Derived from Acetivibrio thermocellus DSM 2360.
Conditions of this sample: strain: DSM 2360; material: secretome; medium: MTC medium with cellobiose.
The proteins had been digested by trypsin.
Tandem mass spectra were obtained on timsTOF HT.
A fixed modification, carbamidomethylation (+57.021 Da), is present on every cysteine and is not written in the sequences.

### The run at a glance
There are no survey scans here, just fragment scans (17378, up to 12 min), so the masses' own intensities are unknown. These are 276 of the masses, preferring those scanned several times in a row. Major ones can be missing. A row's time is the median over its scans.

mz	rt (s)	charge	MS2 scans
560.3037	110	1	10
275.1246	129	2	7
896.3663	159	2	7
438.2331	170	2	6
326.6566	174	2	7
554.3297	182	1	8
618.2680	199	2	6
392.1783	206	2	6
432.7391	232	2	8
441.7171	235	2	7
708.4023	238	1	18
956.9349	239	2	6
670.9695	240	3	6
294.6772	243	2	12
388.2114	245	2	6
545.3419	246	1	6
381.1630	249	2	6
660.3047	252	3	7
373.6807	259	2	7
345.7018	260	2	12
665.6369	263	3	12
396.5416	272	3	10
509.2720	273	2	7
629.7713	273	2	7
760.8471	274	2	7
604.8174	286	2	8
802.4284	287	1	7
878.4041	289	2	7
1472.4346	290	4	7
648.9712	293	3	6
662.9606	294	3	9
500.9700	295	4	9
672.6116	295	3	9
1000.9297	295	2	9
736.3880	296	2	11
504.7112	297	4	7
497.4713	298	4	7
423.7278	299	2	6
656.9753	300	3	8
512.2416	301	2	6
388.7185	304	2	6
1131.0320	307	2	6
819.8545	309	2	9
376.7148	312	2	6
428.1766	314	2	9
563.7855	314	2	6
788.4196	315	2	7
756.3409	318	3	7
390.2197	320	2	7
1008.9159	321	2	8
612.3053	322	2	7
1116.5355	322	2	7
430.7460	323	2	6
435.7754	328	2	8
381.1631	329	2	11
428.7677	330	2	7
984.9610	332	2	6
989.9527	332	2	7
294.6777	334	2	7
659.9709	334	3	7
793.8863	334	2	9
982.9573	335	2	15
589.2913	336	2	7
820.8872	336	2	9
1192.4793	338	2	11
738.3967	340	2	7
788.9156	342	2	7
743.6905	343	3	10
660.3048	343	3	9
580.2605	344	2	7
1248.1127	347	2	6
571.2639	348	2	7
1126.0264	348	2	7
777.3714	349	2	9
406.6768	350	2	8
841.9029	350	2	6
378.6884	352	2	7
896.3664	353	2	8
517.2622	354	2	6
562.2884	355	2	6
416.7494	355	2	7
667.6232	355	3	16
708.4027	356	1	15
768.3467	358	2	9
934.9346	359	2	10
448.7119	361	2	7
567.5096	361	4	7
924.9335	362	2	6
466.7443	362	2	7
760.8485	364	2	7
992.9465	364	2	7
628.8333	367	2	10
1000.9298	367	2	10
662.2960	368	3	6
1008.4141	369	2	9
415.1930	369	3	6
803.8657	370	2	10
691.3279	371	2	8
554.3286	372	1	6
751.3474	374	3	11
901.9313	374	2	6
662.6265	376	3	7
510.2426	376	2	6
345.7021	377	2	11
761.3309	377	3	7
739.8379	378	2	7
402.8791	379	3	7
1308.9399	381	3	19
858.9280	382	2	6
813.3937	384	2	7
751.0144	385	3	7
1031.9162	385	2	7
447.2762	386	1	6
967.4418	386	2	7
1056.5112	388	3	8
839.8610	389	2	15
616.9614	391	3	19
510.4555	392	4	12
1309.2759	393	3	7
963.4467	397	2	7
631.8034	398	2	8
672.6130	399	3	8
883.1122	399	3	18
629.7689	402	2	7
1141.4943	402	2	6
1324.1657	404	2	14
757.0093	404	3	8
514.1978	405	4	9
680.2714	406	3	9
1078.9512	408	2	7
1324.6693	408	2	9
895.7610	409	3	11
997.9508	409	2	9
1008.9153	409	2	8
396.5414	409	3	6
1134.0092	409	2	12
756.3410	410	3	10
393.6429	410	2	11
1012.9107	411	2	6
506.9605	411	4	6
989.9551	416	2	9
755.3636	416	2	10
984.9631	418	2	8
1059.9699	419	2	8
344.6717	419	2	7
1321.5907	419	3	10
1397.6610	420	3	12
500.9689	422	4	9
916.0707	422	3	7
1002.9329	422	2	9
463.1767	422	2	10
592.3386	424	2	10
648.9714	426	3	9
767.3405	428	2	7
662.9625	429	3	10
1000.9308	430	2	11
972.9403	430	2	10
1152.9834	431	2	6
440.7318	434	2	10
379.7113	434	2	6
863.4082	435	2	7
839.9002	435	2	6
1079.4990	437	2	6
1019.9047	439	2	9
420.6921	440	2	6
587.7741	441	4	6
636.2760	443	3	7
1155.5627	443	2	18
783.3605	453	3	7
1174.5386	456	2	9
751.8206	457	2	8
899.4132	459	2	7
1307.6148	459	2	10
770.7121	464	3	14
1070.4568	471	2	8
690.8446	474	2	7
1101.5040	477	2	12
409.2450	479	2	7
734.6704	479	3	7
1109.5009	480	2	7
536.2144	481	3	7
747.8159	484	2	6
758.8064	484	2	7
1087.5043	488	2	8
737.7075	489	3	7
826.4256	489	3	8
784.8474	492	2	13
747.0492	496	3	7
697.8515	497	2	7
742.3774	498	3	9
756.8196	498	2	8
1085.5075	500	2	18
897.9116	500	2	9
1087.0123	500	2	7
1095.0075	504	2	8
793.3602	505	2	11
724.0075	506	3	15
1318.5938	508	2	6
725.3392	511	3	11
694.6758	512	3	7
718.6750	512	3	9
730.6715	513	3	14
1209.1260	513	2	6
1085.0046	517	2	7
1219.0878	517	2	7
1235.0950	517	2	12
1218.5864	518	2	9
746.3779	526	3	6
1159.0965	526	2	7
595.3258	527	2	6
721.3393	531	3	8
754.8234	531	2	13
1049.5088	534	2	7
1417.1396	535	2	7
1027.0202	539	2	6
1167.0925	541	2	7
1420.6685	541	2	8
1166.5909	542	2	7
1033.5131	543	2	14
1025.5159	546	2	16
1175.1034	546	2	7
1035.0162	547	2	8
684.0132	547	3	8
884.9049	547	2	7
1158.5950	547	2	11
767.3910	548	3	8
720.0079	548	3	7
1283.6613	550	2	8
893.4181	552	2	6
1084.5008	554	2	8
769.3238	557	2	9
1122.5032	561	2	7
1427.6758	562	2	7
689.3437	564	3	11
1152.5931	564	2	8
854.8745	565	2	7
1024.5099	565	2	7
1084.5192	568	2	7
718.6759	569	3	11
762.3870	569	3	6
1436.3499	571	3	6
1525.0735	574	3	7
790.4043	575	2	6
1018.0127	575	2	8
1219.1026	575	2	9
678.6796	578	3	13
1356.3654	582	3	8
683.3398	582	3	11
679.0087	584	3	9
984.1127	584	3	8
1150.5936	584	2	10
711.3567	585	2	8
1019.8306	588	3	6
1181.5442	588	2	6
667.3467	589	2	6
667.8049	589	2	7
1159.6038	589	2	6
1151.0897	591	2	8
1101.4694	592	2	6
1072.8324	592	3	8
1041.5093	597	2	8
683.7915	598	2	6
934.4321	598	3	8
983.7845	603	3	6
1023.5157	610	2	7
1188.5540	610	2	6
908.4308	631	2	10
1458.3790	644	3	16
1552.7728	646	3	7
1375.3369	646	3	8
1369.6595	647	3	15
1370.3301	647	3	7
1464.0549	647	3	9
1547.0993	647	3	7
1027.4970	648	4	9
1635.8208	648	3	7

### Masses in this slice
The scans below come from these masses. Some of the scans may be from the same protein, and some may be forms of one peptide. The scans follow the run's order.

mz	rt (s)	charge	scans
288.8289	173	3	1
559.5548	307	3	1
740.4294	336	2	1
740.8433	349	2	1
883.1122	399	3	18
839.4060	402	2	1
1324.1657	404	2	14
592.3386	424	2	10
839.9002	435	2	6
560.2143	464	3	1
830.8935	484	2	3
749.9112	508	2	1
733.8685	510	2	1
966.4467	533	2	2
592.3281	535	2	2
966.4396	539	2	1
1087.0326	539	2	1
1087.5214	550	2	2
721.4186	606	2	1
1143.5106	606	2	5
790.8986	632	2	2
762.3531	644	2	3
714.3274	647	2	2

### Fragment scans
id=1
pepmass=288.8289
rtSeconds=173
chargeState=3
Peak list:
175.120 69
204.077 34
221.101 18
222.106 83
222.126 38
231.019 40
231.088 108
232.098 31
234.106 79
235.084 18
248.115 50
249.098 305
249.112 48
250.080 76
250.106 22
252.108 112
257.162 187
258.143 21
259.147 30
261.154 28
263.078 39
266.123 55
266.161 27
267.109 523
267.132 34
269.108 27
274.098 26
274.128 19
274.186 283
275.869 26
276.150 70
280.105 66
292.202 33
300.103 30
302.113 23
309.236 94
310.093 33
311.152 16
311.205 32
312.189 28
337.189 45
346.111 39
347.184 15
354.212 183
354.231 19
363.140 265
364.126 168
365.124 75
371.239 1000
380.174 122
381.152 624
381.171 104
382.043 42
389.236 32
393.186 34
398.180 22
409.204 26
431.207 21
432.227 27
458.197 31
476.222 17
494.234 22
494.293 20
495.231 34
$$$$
Hits:
  EHNIPVR 0.98
Assignments: 175.120 y1, 274.186 y2, 371.239 y3, 267.109 b2, 381.152 b3, 494.234 b4, 257.162 y2-NH3, 354.212 y3-NH3, 249.098 b2-H2O, 363.140 b3-H2O, 364.126 b3-NH3, 476.222 b4-H2O, 252.108 int HN

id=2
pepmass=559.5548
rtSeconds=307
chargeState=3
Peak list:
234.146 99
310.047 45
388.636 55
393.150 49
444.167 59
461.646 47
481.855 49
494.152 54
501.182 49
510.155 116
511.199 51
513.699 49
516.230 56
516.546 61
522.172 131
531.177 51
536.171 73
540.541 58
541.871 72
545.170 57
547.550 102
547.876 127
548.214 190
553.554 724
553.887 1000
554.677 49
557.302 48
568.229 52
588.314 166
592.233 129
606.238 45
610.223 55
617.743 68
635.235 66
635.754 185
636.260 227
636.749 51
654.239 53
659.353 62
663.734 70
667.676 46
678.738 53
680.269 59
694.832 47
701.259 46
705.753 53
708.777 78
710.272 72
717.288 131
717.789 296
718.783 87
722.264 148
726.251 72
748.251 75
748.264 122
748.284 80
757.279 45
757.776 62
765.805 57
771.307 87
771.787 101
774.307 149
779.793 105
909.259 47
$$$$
Hits:
  ENYSQDENAPWASK, carrying a calcium ion in place of two protons (+37.947 Da) at an undetermined site 0.90
Assignments: 234.146 y2, 588.314 y5, 659.353 y6, 592.233 y10^2+, 635.754 y11^2+, 717.288 y12^2+, 774.307 y13^2+, 708.777 y12-NH3^2+, 765.805 y13-NH3^2+, 553.554 precursor-H2O^3+, 553.887 precursor-NH3^3+, 636.260 y11^2+ 13C

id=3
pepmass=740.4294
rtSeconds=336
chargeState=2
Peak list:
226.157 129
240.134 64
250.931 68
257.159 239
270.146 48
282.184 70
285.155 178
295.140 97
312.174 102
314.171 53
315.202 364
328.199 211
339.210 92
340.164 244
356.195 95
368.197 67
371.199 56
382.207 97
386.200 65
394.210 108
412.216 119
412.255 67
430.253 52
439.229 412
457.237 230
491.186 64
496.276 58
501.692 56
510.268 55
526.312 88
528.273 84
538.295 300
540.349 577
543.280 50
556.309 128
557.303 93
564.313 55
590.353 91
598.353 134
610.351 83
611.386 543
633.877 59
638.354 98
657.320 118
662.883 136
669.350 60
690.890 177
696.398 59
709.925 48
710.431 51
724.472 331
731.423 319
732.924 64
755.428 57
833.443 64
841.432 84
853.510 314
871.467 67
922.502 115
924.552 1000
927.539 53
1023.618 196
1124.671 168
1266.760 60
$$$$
Hits:
  VGGAATVAELAPKPAK 0.99
Assignments: 315.202 y3, 540.349 y5, 611.386 y6, 724.472 y7, 853.510 y8, 924.552 y9, 1023.618 y10, 1124.671 y11, 598.353 y12^2+, 1266.760 y13, 633.877 y13^2+, 690.890 y15^2+, 285.155 b4, 356.195 b5, 457.237 b6, 556.309 b7, 439.229 b6-H2O, 538.295 b7-H2O, 922.502 b11-H2O, 257.159 a4, 328.199 a5, 731.423 precursor-H2O^2+, 314.171 int AEL

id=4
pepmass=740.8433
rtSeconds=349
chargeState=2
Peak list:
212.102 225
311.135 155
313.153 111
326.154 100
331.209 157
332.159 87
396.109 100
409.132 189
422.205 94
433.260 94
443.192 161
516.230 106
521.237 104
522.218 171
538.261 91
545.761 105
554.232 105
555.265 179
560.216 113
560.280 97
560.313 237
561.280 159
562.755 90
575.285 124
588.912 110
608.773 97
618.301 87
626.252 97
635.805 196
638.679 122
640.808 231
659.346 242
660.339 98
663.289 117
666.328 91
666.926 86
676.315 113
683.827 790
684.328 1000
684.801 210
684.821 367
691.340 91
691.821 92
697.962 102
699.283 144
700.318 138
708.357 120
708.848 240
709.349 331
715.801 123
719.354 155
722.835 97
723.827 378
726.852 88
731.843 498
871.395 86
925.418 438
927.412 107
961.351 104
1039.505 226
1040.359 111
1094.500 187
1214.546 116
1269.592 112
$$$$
Hits:
  NPGSSLW[Dioxidation]M[Oxidation]QTVGR 0.90
Assignments: 331.209 y3, 560.313 y5, 925.418 y7, 1269.592 y11, 683.827 y12^2+, 212.102 b2, 443.192 b5, 538.261 b6-H2O, 708.848 precursor-CH4SO^2+, 731.843 precursor-H2O^2+, 684.328 y12^2+ 13C, 709.349 precursor-CH4SO^2+ 13C

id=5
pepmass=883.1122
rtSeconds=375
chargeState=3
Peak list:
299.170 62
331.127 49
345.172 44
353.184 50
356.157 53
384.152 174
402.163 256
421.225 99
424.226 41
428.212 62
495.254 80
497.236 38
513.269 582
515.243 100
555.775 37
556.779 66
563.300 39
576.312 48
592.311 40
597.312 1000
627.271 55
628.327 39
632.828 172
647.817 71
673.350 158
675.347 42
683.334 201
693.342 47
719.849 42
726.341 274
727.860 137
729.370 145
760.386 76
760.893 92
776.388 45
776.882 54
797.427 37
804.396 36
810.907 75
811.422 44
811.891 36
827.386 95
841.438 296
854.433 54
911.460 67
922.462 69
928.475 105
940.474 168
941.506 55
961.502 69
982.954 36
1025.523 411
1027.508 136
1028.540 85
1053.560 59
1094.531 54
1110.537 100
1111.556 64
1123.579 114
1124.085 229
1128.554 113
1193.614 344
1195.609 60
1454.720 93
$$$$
Hits:
  DGASAPQVTLSTPSAAPAPSPAPAQETK 0.99
Assignments: 673.350 y6, 841.438 y8, 421.225 y8^2+, 928.475 y9, 1025.523 y10, 513.269 y10^2+, 1193.614 y12, 597.312 y12^2+, 632.828 y13^2+, 760.386 y16^2+, 810.907 y17^2+, 854.433 y18^2+, 961.502 y20^2+, 1123.579 y23^2+, 331.127 b4, 402.163 b5, 627.271 b7, 726.341 b8, 827.386 b9, 940.474 b10, 1027.508 b11, 1128.554 b12, 1454.720 b16, 911.460 y9-NH3, 384.152 b5-H2O, 922.462 b10-H2O, 1110.537 b12-H2O, 353.184 int PAPS, 495.254 int PSAAPA, 760.893 y16^2+ 13C, 1124.085 y23^2+ 13C

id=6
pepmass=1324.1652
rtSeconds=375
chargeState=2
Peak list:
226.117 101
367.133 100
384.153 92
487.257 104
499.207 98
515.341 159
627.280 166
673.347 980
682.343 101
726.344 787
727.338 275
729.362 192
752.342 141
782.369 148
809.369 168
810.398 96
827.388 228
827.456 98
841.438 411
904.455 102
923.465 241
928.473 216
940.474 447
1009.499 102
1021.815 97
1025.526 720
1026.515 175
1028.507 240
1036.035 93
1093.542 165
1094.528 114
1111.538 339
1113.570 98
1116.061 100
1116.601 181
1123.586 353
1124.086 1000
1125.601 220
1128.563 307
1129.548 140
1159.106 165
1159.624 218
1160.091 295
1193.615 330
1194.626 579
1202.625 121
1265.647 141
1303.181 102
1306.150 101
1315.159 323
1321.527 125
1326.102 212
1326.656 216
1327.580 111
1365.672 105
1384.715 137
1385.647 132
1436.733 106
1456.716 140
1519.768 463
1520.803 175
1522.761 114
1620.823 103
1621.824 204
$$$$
Same neutral mass as scan 5, in a different charge state and at about the same time. Recurring here: that scan's b10, b12, y6, y8, y9, y10, y12 and y23^2+.
Hits:
  DGASAPQVTLSTPSAAPAPSPAPAQETK 0.99
Assignments: 673.347 y6, 841.438 y8, 928.473 y9, 1025.526 y10, 1193.615 y12, 1519.768 y16, 1620.823 y17, 1123.586 y23^2+, 1159.106 y24^2+, 1202.625 y25^2+, 499.207 b6, 627.280 b7, 726.344 b8, 827.388 b9, 940.474 b10, 1128.563 b12, 487.257 y4-H2O, 384.153 b5-H2O, 809.369 b9-H2O, 1009.499 b11-H2O, 1111.538 b12-NH3, 1365.672 b15-H2O, 1315.159 precursor-H2O^2+, 226.117 int PQ

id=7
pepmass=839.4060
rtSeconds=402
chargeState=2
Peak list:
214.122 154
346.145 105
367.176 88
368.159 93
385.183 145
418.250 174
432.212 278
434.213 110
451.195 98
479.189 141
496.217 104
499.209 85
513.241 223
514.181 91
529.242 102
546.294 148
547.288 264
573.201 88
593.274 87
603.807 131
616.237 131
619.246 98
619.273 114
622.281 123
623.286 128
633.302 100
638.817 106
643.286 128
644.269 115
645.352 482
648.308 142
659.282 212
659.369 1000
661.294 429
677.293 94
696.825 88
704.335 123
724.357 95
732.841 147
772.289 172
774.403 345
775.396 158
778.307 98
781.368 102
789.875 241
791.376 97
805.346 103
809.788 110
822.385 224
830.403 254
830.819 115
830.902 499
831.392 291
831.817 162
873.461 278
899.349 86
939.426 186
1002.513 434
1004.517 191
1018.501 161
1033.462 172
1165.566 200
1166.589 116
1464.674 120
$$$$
Hits:
  VNGNQYEVEVEEIR 0.99
Assignments: 546.294 y4, 645.352 y5, 774.403 y6, 873.461 y7, 1002.513 y8, 1165.566 y9, 704.335 y11^2+, 1464.674 y12, 732.841 y12^2+, 789.875 y13^2+, 214.122 b2, 385.183 b4, 513.241 b5, 805.346 b7, 1033.462 b9, 638.817 y10-NH3^2+, 781.368 y13-NH3^2+, 367.176 b4-H2O, 368.159 b4-NH3, 496.217 b5-NH3, 659.282 b6-NH3, 830.403 precursor-H2O^2+, 830.902 precursor-NH3^2+

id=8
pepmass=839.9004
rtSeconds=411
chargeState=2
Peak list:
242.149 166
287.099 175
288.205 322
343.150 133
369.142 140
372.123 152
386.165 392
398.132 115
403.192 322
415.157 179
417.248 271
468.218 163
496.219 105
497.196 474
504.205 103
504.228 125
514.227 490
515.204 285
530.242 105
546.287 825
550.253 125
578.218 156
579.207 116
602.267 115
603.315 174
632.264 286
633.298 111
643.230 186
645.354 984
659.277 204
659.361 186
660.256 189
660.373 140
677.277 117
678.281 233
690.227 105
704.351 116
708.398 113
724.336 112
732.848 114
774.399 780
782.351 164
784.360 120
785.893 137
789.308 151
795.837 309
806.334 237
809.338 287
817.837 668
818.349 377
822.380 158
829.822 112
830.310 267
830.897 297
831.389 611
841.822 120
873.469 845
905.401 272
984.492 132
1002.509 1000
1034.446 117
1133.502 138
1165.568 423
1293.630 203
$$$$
Against scan 7, this peptide measures about 0.99 Da heavier. The peaks in common include that scan's y4, y5, y6, y7, y8, y9, y11^2+ and y12^2+. Moved by the same mass: scan 7's b4 to 386.165, b5 to 514.227, b7 to 806.334, b9 to 1034.446.
Hits:
  VN[Deamidated]GNQYEVEVEEIR 0.98
Assignments: 288.205 y2, 417.248 y3, 546.287 y4, 645.354 y5, 774.399 y6, 873.469 y7, 1002.509 y8, 1165.568 y9, 1293.630 y10, 704.351 y11^2+, 732.848 y12^2+, 386.165 b4, 514.227 b5, 677.277 b6, 806.334 b7, 905.401 b8, 1034.446 b9, 1133.502 b10, 984.492 y8-H2O, 724.336 y12-NH3^2+, 369.142 b4-NH3, 496.219 b5-H2O, 497.196 b5-NH3, 659.277 b6-H2O, 660.256 b6-NH3, 789.308 b7-NH3, 830.897 precursor-H2O^2+, 831.389 precursor-NH3^2+, 287.099 int N[Deamidated]GN, 415.157 int N[Deamidated]GNQ

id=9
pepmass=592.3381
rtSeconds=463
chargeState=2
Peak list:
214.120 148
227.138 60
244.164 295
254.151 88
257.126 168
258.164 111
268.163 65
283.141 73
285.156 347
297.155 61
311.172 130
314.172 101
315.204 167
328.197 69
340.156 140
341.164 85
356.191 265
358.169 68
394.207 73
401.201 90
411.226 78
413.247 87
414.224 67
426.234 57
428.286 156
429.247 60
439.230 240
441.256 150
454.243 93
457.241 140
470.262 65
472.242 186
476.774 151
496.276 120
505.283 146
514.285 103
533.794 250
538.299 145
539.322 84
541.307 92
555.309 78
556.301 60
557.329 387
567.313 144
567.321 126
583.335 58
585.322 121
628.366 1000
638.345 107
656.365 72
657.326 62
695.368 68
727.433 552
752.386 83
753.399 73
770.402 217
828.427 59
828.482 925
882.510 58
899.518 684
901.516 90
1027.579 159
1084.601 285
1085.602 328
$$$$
Relative to scan 3, the neutral mass is about 296.18 Da lighter. The peaks in common include scan 3's b4, b5, b6 and b7. Moved by the same mass: scan 3's y5 to 244.164 (y2 here), y6 to 315.204 (y3 here), y7 to 428.286 (y4 here), y8 to 557.329 (y5 here), y9 to 628.366 (y6 here).
Hits:
  VGGAATVAELAPK 0.99
Assignments: 244.164 y2, 315.204 y3, 428.286 y4, 557.329 y5, 628.366 y6, 727.433 y7, 828.482 y8, 899.518 y9, 1027.579 y11, 514.285 y11^2+, 1084.601 y12, 214.120 b3, 285.156 b4, 356.191 b5, 457.241 b6, 556.301 b7, 227.138 y2-NH3, 539.322 y5-H2O, 441.256 y9-H2O^2+, 476.774 y10-H2O^2+, 505.283 y11-H2O^2+, 533.794 y12-H2O^2+, 439.230 b6-H2O, 538.299 b7-H2O, 328.197 a5, 429.247 a6, 583.335 precursor-H2O^2+, 257.126 int GGAA, 314.172 int AEL, 401.201 int TVAE, 411.226 int ELAP, 1085.602 y12 13C

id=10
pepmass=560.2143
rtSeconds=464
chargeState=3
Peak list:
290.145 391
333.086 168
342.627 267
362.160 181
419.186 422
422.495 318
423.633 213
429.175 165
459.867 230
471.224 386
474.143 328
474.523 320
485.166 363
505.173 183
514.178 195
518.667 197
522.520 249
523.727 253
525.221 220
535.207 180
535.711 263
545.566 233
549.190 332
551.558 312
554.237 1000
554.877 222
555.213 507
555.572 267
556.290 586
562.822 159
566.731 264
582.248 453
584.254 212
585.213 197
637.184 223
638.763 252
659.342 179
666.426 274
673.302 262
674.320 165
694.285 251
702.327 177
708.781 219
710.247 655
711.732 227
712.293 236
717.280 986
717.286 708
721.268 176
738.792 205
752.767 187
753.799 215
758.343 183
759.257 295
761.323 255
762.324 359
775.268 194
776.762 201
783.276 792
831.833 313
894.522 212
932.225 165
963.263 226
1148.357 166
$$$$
Hits:
  LFYNDYNEYEDR plus a calcium ion in place of two protons (+37.947 Da), site not determined 0.40
Assignments: 290.145 y2, 419.186 y3, 582.248 y4, 783.276 y11^2+, 522.520 y11^3+, 423.633 y6-NH3^2+, 505.173 y7-NH3^2+

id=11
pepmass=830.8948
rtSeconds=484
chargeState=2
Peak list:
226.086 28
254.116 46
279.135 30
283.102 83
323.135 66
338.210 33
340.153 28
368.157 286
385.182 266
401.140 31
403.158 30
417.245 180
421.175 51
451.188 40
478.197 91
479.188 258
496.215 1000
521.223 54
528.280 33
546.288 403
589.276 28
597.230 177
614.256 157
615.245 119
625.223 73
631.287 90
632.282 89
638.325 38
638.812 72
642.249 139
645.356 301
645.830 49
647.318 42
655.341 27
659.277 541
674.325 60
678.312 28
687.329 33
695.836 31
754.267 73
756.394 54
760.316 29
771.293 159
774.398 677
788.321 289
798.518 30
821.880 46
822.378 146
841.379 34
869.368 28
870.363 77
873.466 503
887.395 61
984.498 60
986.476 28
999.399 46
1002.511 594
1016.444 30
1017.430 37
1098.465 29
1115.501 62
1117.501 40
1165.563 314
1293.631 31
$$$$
Hits:
  VN[Ammonia-loss]GNQYEVEVEEIR 0.45
  VNGN[Ammonia-loss]QYEVEVEEIR 0.25
Assignments (best match): 417.245 y3, 546.288 y4, 645.356 y5, 774.398 y6, 873.466 y7, 1002.511 y8, 1165.563 y9, 1293.631 y10, 647.318 y10^2+, 254.116 b3, 368.157 b4, 496.215 b5, 659.277 b6, 788.321 b7, 887.395 b8, 1115.501 b10, 528.280 y4-H2O, 756.394 y6-H2O, 984.498 y8-H2O, 638.812 y10-NH3^2+, 479.188 b5-NH3, 642.249 b6-NH3, 771.293 b7-NH3, 870.363 b8-NH3, 999.399 b9-NH3, 1098.465 b10-NH3, 631.287 a6, 821.880 precursor-H2O^2+, 822.378 precursor-NH3^2+, 403.158 int QYE-H2O, 421.175 int QYE, 521.223 int YEVE

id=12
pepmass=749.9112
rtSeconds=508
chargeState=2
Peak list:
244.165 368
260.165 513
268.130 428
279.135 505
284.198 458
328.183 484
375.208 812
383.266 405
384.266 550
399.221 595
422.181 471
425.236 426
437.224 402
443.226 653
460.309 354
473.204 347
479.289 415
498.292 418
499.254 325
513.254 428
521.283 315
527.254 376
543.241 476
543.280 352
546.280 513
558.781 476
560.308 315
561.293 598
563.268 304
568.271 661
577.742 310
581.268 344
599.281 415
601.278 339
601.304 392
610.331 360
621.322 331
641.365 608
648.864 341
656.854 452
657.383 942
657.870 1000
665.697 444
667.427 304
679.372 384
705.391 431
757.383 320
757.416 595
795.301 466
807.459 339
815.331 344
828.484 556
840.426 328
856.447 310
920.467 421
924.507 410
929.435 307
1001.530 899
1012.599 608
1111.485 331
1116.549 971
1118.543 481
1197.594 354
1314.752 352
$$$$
Hits:
  VAIVDPEVTVTMPK 0.90
Assignments: 244.165 y2, 375.208 y3, 1001.530 y9, 1116.549 y10, 558.781 y10^2+, 284.198 b3, 383.266 b4, 498.292 b5, 924.507 b9, 757.416 y7-H2O, 1197.594 y11-H2O, 399.221 int AIVD, 425.236 int IVDP

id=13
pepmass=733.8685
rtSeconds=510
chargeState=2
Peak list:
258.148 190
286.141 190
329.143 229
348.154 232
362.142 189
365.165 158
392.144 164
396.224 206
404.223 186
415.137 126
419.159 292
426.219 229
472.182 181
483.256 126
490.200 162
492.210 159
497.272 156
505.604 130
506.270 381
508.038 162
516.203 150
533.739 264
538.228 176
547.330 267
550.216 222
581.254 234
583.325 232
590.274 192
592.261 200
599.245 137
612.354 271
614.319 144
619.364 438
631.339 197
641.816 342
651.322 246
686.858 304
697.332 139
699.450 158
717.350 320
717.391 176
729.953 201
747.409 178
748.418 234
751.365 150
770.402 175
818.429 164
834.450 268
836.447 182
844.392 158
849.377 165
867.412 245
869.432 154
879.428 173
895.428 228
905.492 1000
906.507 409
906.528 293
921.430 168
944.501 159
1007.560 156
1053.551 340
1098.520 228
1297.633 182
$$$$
Hits:
  GLDEFASQLPAYR 0.99
Assignments: 506.270 y4, 619.364 y5, 747.409 y6, 834.450 y7, 905.492 y8, 286.141 b3, 258.148 a3

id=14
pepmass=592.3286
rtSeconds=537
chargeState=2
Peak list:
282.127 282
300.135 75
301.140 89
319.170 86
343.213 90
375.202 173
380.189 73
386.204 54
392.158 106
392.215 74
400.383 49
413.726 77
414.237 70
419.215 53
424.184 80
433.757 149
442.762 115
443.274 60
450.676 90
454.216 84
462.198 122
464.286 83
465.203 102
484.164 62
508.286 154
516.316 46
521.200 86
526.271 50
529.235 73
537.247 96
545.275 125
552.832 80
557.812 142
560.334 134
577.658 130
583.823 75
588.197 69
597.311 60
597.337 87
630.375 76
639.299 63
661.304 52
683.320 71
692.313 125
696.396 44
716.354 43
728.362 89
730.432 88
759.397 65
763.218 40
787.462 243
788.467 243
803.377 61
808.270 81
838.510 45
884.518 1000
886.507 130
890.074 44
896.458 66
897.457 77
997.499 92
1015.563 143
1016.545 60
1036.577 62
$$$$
Hits:
  APMPGTILDIR 0.99
Assignments: 516.316 y4, 730.432 y6, 787.462 y7, 884.518 y8, 442.762 y8^2+, 1015.563 y9, 508.286 y9^2+, 300.135 b3, 454.216 b5, 896.458 b9, 386.204 y3-NH3, 433.757 y8-H2O^2+, 282.127 b3-H2O, 537.247 b6-H2O, 583.823 precursor-NH3^2+, 597.311 int PMPGTI, 788.467 y7 13C

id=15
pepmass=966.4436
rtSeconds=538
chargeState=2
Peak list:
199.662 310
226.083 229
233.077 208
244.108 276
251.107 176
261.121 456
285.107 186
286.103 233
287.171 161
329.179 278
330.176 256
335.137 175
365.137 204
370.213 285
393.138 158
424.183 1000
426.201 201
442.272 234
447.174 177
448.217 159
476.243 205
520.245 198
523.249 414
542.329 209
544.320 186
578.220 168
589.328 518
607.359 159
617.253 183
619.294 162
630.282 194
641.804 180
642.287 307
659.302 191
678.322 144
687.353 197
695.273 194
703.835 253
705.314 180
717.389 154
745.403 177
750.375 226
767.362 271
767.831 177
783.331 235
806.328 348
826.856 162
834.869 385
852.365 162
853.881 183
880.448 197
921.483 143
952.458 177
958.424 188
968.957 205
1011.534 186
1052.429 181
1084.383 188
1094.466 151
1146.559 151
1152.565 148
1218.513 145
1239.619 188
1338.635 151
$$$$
Hits:
  FSLQLQYNDGAGDVYQN 0.90
Assignments: 261.121 y2, 424.183 y3, 523.249 y4, 1052.429 y10, 476.243 b4, 589.328 b5, 717.389 b6, 880.448 b7, 806.328 y8-NH3, 330.176 b3-H2O, 329.179 int SLQ, 393.138 int YND

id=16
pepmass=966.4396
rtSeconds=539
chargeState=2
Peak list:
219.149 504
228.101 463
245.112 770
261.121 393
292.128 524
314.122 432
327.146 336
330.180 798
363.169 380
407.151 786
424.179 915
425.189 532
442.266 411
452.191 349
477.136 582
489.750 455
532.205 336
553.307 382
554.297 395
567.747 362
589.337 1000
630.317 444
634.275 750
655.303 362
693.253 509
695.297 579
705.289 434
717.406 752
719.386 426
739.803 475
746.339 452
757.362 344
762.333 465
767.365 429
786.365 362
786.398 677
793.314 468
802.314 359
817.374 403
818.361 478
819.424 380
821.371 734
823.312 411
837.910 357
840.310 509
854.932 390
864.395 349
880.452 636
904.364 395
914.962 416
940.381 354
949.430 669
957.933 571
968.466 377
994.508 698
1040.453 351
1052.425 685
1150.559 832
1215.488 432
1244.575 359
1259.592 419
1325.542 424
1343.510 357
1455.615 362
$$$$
Same precursor as scan 15 and at about the same time. Shared peaks include scan 15's b5, b6, b7, y2, y3 and y10.
Hits:
  FSLQLQYNDGAGDVYQN 0.75
Assignments: 261.121 y2, 424.179 y3, 695.297 y6, 1052.425 y10, 1215.488 y11, 589.337 b5, 717.406 b6, 880.452 b7, 994.508 b8, 407.151 y3-NH3, 1325.542 y12-H2O, 330.180 b3-H2O, 957.933 precursor-NH3^2+, 442.266 int SLQL

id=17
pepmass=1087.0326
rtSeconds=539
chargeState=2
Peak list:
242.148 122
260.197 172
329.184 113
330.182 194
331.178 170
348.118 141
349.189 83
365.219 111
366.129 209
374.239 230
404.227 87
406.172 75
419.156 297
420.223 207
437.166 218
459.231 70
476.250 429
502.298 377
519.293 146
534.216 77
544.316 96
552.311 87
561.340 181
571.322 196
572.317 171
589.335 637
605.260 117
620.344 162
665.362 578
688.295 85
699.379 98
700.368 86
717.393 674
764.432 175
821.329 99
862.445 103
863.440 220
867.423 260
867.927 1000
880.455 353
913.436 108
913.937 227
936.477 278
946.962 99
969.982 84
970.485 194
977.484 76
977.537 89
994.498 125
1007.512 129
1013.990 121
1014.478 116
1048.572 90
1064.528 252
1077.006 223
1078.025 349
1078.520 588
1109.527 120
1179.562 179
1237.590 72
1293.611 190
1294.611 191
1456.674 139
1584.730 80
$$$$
Against scan 15, this peptide measures about 241.18 Da heavier. Recurring here: scan 15's b4, b5, b6 and b7. Shifted by that mass: scan 15's y2 to 502.298 (y4 here), y3 to 665.362 (y5 here), y4 to 764.432 (y6 here), y10 to 1293.611 (y12 here).
Hits:
  FSLQLQYNDGAGDVYQNIK 0.99
Assignments: 260.197 y2, 374.239 y3, 502.298 y4, 665.362 y5, 764.432 y6, 936.477 y8, 1007.512 y9, 1064.528 y10, 1179.562 y11, 1293.611 y12, 1456.674 y13, 1584.730 y14, 913.436 y16^2+, 969.982 y17^2+, 476.250 b4, 589.335 b5, 717.393 b6, 880.455 b7, 994.498 b8, 1109.527 b9, 1237.590 b11, 1294.611 b12, 330.182 b3-H2O, 571.322 b5-H2O, 699.379 b6-H2O, 700.368 b6-NH3, 862.445 b7-H2O, 863.440 b7-NH3, 977.484 b8-NH3, 561.340 a5, 1078.025 precursor-H2O^2+, 1078.520 precursor-NH3^2+, 242.148 int LQ, 329.184 int SLQ, 406.172 int QYN, 913.937 y16^2+ 13C, 970.485 y17^2+ 13C

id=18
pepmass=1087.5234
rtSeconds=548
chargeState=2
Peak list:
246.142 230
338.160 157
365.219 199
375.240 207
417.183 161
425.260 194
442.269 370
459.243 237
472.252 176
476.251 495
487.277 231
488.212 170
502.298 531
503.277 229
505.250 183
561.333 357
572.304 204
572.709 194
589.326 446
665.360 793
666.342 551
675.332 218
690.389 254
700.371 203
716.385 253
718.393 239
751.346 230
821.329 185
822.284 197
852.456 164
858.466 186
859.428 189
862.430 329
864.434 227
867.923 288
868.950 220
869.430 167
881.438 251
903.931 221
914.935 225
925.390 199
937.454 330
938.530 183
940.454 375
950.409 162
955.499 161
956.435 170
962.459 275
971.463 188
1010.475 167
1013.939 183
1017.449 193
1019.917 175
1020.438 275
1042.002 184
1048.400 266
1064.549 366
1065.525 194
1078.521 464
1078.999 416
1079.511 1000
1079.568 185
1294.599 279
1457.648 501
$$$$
Hits:
  FSLQLQYN[Deamidated]DGAGDVYQNIK 0.15
  FSLQLQYNDGAGDVYQN[Deamidated]IK 0.10
  FSLQLQYNDGAGDVYQ[Deamidated]NIK 0.10
Assignments (best match): 502.298 y4, 665.360 y5, 1064.549 y10, 1294.599 y12, 1457.648 y13, 476.251 b4, 589.326 b5, 572.304 b5-NH3, 700.371 b6-NH3, 862.430 b7-H2O, 1078.521 precursor-H2O^2+, 1078.999 precursor-NH3^2+, 442.269 int SLQL

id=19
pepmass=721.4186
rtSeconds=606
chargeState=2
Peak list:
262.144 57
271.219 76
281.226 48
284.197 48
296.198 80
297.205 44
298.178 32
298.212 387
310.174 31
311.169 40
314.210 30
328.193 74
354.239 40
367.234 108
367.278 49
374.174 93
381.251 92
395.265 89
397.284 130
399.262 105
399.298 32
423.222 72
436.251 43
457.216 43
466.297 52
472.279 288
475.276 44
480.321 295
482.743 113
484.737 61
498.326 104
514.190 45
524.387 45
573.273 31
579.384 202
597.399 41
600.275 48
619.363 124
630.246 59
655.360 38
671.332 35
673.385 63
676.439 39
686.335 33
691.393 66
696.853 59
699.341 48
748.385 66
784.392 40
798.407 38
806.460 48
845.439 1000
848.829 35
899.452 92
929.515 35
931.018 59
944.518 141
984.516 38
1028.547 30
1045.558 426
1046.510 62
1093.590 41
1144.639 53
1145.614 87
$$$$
Hits:
  ALLVTVPEFPEVK 0.99
Assignments: 472.279 y4, 748.385 y6, 845.439 y7, 423.222 y7^2+, 944.518 y8, 1045.558 y9, 1144.639 y10, 298.212 b3, 397.284 b4, 498.326 b5, 597.399 b6, 1028.547 y9-NH3, 480.321 b5-H2O, 579.384 b6-H2O, 676.439 b7-H2O, 296.198 int LVT-H2O, 298.178 int TVP, 314.210 int LVT, 374.174 int PEF, 699.341 int PEFPEV

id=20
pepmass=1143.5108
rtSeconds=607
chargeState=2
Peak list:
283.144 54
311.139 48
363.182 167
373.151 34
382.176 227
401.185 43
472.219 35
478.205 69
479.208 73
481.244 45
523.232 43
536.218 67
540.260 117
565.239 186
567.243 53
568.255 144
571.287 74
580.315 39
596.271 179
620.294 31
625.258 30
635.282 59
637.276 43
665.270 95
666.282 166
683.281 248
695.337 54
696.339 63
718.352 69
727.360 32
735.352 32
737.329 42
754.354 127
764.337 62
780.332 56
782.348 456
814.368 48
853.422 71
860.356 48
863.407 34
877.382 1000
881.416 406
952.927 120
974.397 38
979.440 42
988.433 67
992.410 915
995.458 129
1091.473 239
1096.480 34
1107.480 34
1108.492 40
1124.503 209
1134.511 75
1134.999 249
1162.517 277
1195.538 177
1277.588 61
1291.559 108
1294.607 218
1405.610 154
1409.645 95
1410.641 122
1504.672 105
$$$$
Hits:
  FYAWDVVNEAVDPNTSDGMR 0.99
Assignments: 363.182 y3, 478.205 y4, 565.239 y5, 666.282 y6, 780.332 y7, 877.382 y8, 992.410 y9, 1091.473 y10, 1162.517 y11, 1291.559 y12, 1405.610 y13, 1504.672 y14, 952.927 y17^2+, 988.433 y18^2+, 311.139 b2, 382.176 b3, 568.255 b4, 683.281 b5, 782.348 b6, 881.416 b7, 995.458 b8, 1124.503 b9, 1195.538 b10, 1294.607 b11, 1409.645 b12, 860.356 y8-NH3, 974.397 y9-H2O, 637.276 y12-H2O^2+, 979.440 y18-H2O^2+, 665.270 b5-H2O, 764.337 b6-H2O, 863.407 b7-H2O, 1107.480 b9-NH3, 1277.588 b11-NH3, 283.144 a2, 540.260 a4, 754.354 a6, 853.422 a7, 1134.511 precursor-H2O^2+, 1134.999 precursor-NH3^2+, 373.151 int AWD, 401.185 int WDV, 472.219 int AWDV, 536.218 int YAWD, 1108.492 b9-NH3 13C, 1410.641 b12 13C

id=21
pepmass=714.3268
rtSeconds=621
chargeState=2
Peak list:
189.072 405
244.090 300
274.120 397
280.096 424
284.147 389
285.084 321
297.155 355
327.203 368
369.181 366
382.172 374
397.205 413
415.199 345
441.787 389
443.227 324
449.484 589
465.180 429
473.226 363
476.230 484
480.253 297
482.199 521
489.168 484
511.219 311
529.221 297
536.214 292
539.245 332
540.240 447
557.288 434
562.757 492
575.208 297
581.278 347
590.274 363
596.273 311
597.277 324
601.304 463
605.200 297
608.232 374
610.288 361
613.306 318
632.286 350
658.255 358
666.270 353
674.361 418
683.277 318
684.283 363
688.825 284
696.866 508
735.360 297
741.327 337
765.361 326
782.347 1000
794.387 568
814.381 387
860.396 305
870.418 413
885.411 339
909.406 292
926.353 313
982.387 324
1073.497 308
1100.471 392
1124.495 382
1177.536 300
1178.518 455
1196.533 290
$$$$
Relative to scan 20, the neutral mass is about 858.37 Da lighter. The peaks in common include that scan's b3, b5, b6 and b9.
Hits:
  FYAWDVVNEAVD 0.80
Assignments: 860.396 y8, 382.172 b3, 683.277 b5, 782.347 b6, 1124.495 b9, 529.221 y5-H2O, 1100.471 y10-NH3, 1178.518 b10-NH3

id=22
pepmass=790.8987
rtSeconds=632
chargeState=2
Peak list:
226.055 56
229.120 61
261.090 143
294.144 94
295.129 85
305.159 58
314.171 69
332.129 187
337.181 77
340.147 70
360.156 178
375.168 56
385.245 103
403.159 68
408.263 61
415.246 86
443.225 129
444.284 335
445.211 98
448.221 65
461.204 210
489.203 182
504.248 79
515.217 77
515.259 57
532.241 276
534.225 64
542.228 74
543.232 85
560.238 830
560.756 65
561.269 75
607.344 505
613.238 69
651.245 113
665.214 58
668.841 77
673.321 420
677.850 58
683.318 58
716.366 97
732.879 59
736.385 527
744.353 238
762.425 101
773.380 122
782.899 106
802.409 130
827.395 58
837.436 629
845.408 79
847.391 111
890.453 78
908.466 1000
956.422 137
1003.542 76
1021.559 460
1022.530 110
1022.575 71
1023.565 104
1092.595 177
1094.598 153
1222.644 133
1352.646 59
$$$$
Hits:
  N[Deamidated]LMEALATEYPTVK 0.99
Assignments: 444.284 y4, 607.344 y5, 736.385 y6, 837.436 y7, 908.466 y8, 1021.559 y9, 1092.595 y10, 229.120 b2, 360.156 b3, 489.203 b4, 560.238 b5, 673.321 b6, 744.353 b7, 845.408 b8, 890.453 y8-H2O, 1003.542 y9-H2O, 542.228 b5-H2O, 827.395 b8-H2O, 956.422 b9-H2O, 461.204 a4, 532.241 a5, 716.366 a7, 261.090 int ME, 314.171 int EAL, 332.129 int MEA, 445.211 int LMEA

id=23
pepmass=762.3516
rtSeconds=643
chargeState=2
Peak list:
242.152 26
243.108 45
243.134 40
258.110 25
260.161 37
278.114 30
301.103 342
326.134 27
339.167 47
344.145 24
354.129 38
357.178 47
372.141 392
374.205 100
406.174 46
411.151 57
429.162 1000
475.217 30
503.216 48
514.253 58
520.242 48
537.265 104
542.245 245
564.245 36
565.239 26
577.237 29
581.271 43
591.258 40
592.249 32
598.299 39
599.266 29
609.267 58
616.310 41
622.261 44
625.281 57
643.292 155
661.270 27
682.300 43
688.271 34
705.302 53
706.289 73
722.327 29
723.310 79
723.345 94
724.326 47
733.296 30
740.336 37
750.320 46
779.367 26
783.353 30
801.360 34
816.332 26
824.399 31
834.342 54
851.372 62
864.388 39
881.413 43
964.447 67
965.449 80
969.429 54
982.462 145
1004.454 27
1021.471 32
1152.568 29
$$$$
Hits: no reliable match

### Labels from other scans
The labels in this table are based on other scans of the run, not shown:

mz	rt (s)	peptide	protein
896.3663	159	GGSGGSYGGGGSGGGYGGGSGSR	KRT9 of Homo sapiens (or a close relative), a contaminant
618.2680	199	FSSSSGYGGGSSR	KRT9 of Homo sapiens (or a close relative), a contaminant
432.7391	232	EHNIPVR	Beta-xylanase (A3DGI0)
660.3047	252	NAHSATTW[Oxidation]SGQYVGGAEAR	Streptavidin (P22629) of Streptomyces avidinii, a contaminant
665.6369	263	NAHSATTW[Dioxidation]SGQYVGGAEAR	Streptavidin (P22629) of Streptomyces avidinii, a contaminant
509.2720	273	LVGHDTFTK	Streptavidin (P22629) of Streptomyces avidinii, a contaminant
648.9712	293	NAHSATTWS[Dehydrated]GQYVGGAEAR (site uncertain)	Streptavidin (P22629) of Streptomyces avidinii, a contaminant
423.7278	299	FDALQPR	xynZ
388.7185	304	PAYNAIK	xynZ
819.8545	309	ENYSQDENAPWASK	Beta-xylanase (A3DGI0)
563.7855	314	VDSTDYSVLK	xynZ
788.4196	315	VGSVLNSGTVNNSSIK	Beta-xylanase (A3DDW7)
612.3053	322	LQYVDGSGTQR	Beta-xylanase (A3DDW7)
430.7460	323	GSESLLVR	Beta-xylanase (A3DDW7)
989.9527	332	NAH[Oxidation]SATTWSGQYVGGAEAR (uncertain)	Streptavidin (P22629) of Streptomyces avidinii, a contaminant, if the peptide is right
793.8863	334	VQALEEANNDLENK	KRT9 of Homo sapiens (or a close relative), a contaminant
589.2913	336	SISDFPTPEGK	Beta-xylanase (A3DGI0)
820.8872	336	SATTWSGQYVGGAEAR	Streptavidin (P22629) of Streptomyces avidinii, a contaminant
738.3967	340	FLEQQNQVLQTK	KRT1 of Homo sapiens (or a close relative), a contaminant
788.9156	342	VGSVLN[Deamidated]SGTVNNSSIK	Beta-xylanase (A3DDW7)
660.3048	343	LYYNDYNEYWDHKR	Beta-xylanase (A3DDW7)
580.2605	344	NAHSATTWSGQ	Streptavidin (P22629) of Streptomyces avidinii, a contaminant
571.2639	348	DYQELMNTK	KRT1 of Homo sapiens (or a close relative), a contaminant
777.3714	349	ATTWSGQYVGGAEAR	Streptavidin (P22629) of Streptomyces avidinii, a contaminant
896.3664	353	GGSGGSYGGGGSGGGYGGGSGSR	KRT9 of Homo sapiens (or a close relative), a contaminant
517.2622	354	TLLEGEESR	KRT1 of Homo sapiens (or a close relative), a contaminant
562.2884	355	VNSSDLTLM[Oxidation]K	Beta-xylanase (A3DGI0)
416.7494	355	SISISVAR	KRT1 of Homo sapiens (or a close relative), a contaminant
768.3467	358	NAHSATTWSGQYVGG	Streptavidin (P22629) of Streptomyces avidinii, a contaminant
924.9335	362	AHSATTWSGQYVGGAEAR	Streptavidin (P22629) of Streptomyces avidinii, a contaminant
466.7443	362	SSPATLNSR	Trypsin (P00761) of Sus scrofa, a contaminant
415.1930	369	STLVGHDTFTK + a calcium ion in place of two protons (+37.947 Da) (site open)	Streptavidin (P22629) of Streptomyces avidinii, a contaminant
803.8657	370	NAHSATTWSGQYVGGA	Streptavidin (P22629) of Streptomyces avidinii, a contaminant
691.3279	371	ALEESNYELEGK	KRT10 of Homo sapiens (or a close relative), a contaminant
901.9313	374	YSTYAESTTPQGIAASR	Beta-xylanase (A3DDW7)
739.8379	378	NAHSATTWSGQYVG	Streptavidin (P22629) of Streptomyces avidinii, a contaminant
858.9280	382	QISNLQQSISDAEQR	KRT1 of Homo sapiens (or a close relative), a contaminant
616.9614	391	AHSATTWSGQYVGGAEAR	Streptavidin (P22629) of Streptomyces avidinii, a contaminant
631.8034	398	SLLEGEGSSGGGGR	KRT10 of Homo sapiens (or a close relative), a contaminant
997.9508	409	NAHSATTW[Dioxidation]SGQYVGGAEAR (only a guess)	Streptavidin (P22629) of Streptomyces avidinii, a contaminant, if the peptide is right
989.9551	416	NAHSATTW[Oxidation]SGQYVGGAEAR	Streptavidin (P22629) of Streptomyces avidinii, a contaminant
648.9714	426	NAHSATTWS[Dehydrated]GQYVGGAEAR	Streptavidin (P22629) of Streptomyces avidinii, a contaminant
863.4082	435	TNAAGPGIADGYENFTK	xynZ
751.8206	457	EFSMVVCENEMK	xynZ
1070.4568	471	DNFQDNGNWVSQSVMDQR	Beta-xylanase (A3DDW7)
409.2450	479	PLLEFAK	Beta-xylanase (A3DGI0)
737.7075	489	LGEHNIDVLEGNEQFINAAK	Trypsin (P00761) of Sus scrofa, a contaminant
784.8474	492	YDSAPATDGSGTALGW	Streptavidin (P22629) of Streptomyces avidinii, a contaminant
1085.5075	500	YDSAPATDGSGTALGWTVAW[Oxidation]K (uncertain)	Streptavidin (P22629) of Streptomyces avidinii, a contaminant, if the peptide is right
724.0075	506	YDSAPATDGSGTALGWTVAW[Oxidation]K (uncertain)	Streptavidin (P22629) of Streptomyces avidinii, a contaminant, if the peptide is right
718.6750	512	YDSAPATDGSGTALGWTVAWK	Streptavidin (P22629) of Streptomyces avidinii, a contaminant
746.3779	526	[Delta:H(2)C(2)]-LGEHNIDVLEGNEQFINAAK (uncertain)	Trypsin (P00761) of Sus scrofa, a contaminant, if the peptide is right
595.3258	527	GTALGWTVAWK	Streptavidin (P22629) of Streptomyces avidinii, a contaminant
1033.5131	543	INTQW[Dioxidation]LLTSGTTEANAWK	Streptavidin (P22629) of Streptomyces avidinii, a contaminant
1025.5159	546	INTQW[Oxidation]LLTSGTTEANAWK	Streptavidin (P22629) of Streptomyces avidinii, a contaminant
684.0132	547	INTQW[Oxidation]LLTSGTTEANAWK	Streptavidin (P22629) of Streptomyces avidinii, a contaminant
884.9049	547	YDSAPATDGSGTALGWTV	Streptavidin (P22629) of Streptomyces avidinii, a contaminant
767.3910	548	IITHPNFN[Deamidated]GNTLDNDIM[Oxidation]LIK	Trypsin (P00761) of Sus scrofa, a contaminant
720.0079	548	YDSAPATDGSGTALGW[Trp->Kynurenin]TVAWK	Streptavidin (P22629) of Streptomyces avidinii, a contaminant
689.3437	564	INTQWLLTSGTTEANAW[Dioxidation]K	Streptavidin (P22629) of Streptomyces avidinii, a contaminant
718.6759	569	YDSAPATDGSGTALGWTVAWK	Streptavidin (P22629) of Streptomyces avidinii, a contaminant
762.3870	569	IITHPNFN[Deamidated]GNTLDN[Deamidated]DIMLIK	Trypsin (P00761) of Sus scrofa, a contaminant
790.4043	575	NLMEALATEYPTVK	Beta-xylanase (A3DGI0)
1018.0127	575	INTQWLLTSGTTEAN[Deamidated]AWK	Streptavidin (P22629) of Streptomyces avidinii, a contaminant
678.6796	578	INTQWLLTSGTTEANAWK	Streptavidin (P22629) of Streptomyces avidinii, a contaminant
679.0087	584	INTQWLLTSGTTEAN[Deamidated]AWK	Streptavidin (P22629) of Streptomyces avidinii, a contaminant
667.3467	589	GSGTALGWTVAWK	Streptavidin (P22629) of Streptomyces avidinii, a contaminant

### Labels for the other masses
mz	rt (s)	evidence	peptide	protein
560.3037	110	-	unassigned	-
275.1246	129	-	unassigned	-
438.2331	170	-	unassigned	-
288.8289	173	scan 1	EHNIPVR	Beta-xylanase (A3DGI0)
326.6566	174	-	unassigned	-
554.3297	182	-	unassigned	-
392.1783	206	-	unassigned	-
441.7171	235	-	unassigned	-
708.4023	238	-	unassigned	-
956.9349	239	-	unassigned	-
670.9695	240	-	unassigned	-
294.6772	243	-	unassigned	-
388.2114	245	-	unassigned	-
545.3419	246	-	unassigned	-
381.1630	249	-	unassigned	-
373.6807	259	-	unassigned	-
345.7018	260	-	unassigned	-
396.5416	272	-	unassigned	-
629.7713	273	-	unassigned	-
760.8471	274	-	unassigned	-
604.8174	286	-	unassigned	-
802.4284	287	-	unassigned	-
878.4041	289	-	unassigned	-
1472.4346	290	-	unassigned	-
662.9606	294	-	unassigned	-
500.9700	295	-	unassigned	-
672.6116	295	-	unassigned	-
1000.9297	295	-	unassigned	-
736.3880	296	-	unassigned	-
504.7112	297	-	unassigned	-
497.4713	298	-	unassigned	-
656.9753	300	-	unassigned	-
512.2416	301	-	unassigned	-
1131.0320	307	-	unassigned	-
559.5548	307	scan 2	ENYSQDENAPWASK plus a calcium ion in place of two protons (+37.947 Da), site not determined	Beta-xylanase (A3DGI0)
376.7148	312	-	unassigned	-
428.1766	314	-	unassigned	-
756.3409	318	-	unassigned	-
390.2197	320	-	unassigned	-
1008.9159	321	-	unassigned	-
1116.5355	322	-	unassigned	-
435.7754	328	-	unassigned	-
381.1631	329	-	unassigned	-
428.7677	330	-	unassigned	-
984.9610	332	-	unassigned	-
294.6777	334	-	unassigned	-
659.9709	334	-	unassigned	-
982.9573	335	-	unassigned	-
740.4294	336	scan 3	VGGAATVAELAPKPAK	Beta-xylanase (A3DGI0)
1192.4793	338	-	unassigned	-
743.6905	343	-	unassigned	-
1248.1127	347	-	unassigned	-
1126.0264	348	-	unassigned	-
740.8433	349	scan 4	NPGSSLW[Dioxidation]M[Oxidation]QTVGR	Beta-xylanase (A3DGI0)
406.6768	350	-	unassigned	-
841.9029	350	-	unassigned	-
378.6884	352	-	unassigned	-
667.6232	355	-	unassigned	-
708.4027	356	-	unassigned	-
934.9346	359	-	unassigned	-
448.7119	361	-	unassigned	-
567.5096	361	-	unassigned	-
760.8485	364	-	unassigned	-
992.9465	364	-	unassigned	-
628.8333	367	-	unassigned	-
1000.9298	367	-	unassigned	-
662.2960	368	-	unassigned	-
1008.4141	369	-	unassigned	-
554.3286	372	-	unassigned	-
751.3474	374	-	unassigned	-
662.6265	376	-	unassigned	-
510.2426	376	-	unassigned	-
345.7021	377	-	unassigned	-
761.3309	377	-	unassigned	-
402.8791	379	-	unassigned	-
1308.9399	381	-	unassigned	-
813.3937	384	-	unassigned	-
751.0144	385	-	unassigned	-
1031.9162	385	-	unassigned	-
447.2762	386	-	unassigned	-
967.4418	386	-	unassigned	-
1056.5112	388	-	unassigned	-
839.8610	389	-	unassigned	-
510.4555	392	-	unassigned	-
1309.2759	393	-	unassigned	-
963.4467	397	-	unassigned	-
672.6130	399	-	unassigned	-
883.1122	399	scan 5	DGASAPQVTLSTPSAAPAPSPAPAQETK	Biotin/lipoyl attachment domain-containing protein (A3DDA6)
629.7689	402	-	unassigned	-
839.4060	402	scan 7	VNGNQYEVEVEEIR	Biotin/lipoyl attachment domain-containing protein (A3DDA6)
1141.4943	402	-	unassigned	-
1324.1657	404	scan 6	DGASAPQVTLSTPSAAPAPSPAPAQETK	Biotin/lipoyl attachment domain-containing protein (A3DDA6)
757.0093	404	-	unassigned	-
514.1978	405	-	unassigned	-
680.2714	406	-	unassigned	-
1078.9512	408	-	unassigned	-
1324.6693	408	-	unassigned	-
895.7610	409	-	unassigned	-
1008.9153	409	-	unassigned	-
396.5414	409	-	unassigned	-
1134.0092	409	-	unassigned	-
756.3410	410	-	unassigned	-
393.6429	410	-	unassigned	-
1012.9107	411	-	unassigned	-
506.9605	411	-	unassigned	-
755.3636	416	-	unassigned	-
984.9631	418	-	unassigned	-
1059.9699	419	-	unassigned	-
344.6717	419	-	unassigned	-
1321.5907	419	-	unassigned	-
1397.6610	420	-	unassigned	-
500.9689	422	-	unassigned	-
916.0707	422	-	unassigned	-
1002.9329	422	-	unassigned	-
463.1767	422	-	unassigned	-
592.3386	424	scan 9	VGGAATVAELAPK	Beta-xylanase (A3DGI0)
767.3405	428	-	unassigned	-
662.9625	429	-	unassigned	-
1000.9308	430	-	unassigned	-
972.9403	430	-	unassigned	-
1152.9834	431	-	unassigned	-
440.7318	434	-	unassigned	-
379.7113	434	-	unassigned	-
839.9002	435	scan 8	VN[Deamidated]GNQYEVEVEEIR	Biotin/lipoyl attachment domain-containing protein (A3DDA6)
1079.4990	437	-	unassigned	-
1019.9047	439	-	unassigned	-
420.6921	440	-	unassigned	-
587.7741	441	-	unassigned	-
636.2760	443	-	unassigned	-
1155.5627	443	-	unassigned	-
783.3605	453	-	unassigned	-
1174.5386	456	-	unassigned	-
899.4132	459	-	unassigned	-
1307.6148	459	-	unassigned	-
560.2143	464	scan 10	LFYNDYNEYEDR, carrying a calcium ion in place of two protons (+37.947 Da) at an undetermined site (only a guess)	Beta-xylanase (A3DGI0), if the peptide is right
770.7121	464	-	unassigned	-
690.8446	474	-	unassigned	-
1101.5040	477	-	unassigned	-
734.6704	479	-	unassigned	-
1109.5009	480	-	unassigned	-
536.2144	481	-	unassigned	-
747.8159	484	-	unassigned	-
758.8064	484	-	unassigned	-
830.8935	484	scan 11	VN[Ammonia-loss]GNQYEVEVEEIR (only a guess)	Biotin/lipoyl attachment domain-containing protein (A3DDA6), if the peptide is right
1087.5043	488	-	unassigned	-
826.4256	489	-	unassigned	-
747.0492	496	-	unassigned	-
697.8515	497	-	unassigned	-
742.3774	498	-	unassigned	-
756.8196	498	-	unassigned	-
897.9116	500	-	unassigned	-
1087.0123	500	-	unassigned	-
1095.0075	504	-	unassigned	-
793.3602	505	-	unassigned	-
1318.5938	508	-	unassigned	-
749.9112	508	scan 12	VAIVDPEVTVTMPK	Iron-containing alcohol dehydrogenase (A3DCF3)
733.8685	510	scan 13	GLDEFASQLPAYR	Copper amine oxidase-like domain-containing protein (A3DGQ2)
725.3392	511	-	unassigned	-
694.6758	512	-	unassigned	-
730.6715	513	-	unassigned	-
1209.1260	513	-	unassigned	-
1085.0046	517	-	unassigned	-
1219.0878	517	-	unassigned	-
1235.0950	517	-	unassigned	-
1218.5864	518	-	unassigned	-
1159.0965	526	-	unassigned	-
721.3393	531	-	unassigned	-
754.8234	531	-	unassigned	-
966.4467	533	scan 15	FSLQLQYNDGAGDVYQN	Beta-xylanase (A3DGI0)
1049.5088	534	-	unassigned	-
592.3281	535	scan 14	APMPGTILDIR	Biotin/lipoyl attachment domain-containing protein (A3DDA6)
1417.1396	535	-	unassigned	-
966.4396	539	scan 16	FSLQLQYNDGAGDVYQN (uncertain)	Beta-xylanase (A3DGI0), if the peptide is right
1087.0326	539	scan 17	FSLQLQYNDGAGDVYQNIK	Beta-xylanase (A3DGI0)
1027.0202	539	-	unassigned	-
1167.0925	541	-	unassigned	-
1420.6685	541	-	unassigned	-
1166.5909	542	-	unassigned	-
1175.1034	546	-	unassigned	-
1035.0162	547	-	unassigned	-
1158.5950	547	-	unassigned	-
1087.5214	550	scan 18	FSLQLQYN[Deamidated]DGAGDVYQNIK (only a guess)	Beta-xylanase (A3DGI0), if the peptide is right
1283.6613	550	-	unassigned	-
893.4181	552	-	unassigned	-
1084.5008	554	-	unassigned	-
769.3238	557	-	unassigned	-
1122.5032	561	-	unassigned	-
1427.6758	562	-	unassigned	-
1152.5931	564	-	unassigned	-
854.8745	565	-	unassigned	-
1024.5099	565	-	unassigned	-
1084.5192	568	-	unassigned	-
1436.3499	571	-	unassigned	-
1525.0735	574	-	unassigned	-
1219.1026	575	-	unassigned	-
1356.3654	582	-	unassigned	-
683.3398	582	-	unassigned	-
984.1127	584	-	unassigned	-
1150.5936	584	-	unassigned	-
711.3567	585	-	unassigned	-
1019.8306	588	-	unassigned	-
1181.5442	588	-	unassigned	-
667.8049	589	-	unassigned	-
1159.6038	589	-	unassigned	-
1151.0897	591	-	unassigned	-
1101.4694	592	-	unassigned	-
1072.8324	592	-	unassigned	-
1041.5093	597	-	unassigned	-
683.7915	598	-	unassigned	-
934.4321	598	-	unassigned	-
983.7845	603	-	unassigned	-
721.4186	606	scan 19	ALLVTVPEFPEVK	Iron-containing alcohol dehydrogenase (A3DCF3)
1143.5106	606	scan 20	FYAWDVVNEAVDPNTSDGMR	Beta-xylanase (A3DGI0)
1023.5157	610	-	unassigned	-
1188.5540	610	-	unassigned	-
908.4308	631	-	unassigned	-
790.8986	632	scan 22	N[Deamidated]LMEALATEYPTVK	Beta-xylanase (A3DGI0)
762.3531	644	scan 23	unassigned	-
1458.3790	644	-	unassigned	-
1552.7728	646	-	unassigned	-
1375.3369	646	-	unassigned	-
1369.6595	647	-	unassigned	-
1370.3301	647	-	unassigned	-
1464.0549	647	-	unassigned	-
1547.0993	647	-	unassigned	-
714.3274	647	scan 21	FYAWDVVNEAVD (uncertain)	Beta-xylanase (A3DGI0), if the peptide is right
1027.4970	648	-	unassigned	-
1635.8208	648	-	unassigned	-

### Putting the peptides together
- Scans 1, 2, 3, 4, 9, 15, 17, 20 and 22: 9 peptides of Beta-xylanase (Cthe_1838, A3DGI0). These scans cover residues 114-132, 209-224, 281-287, 304-317, 330-363 and 371-383 of its 619 residues. Scans 10, 16, 18 and 21 may belong here too.
- Scans 5, 6, 7, 8 and 14: 3 peptides of Biotin/lipoyl attachment domain-containing protein (Cthe_0700, A3DDA6). These scans cover residues 8-49 and 68-78 of its 132 residues. Scan 11 may belong here too.
- Scans 12 and 19: 2 peptides of Iron-containing alcohol dehydrogenase (Cthe_0394, A3DCF3). These scans cover residues 33-45 and 173-186 of its 389 residues.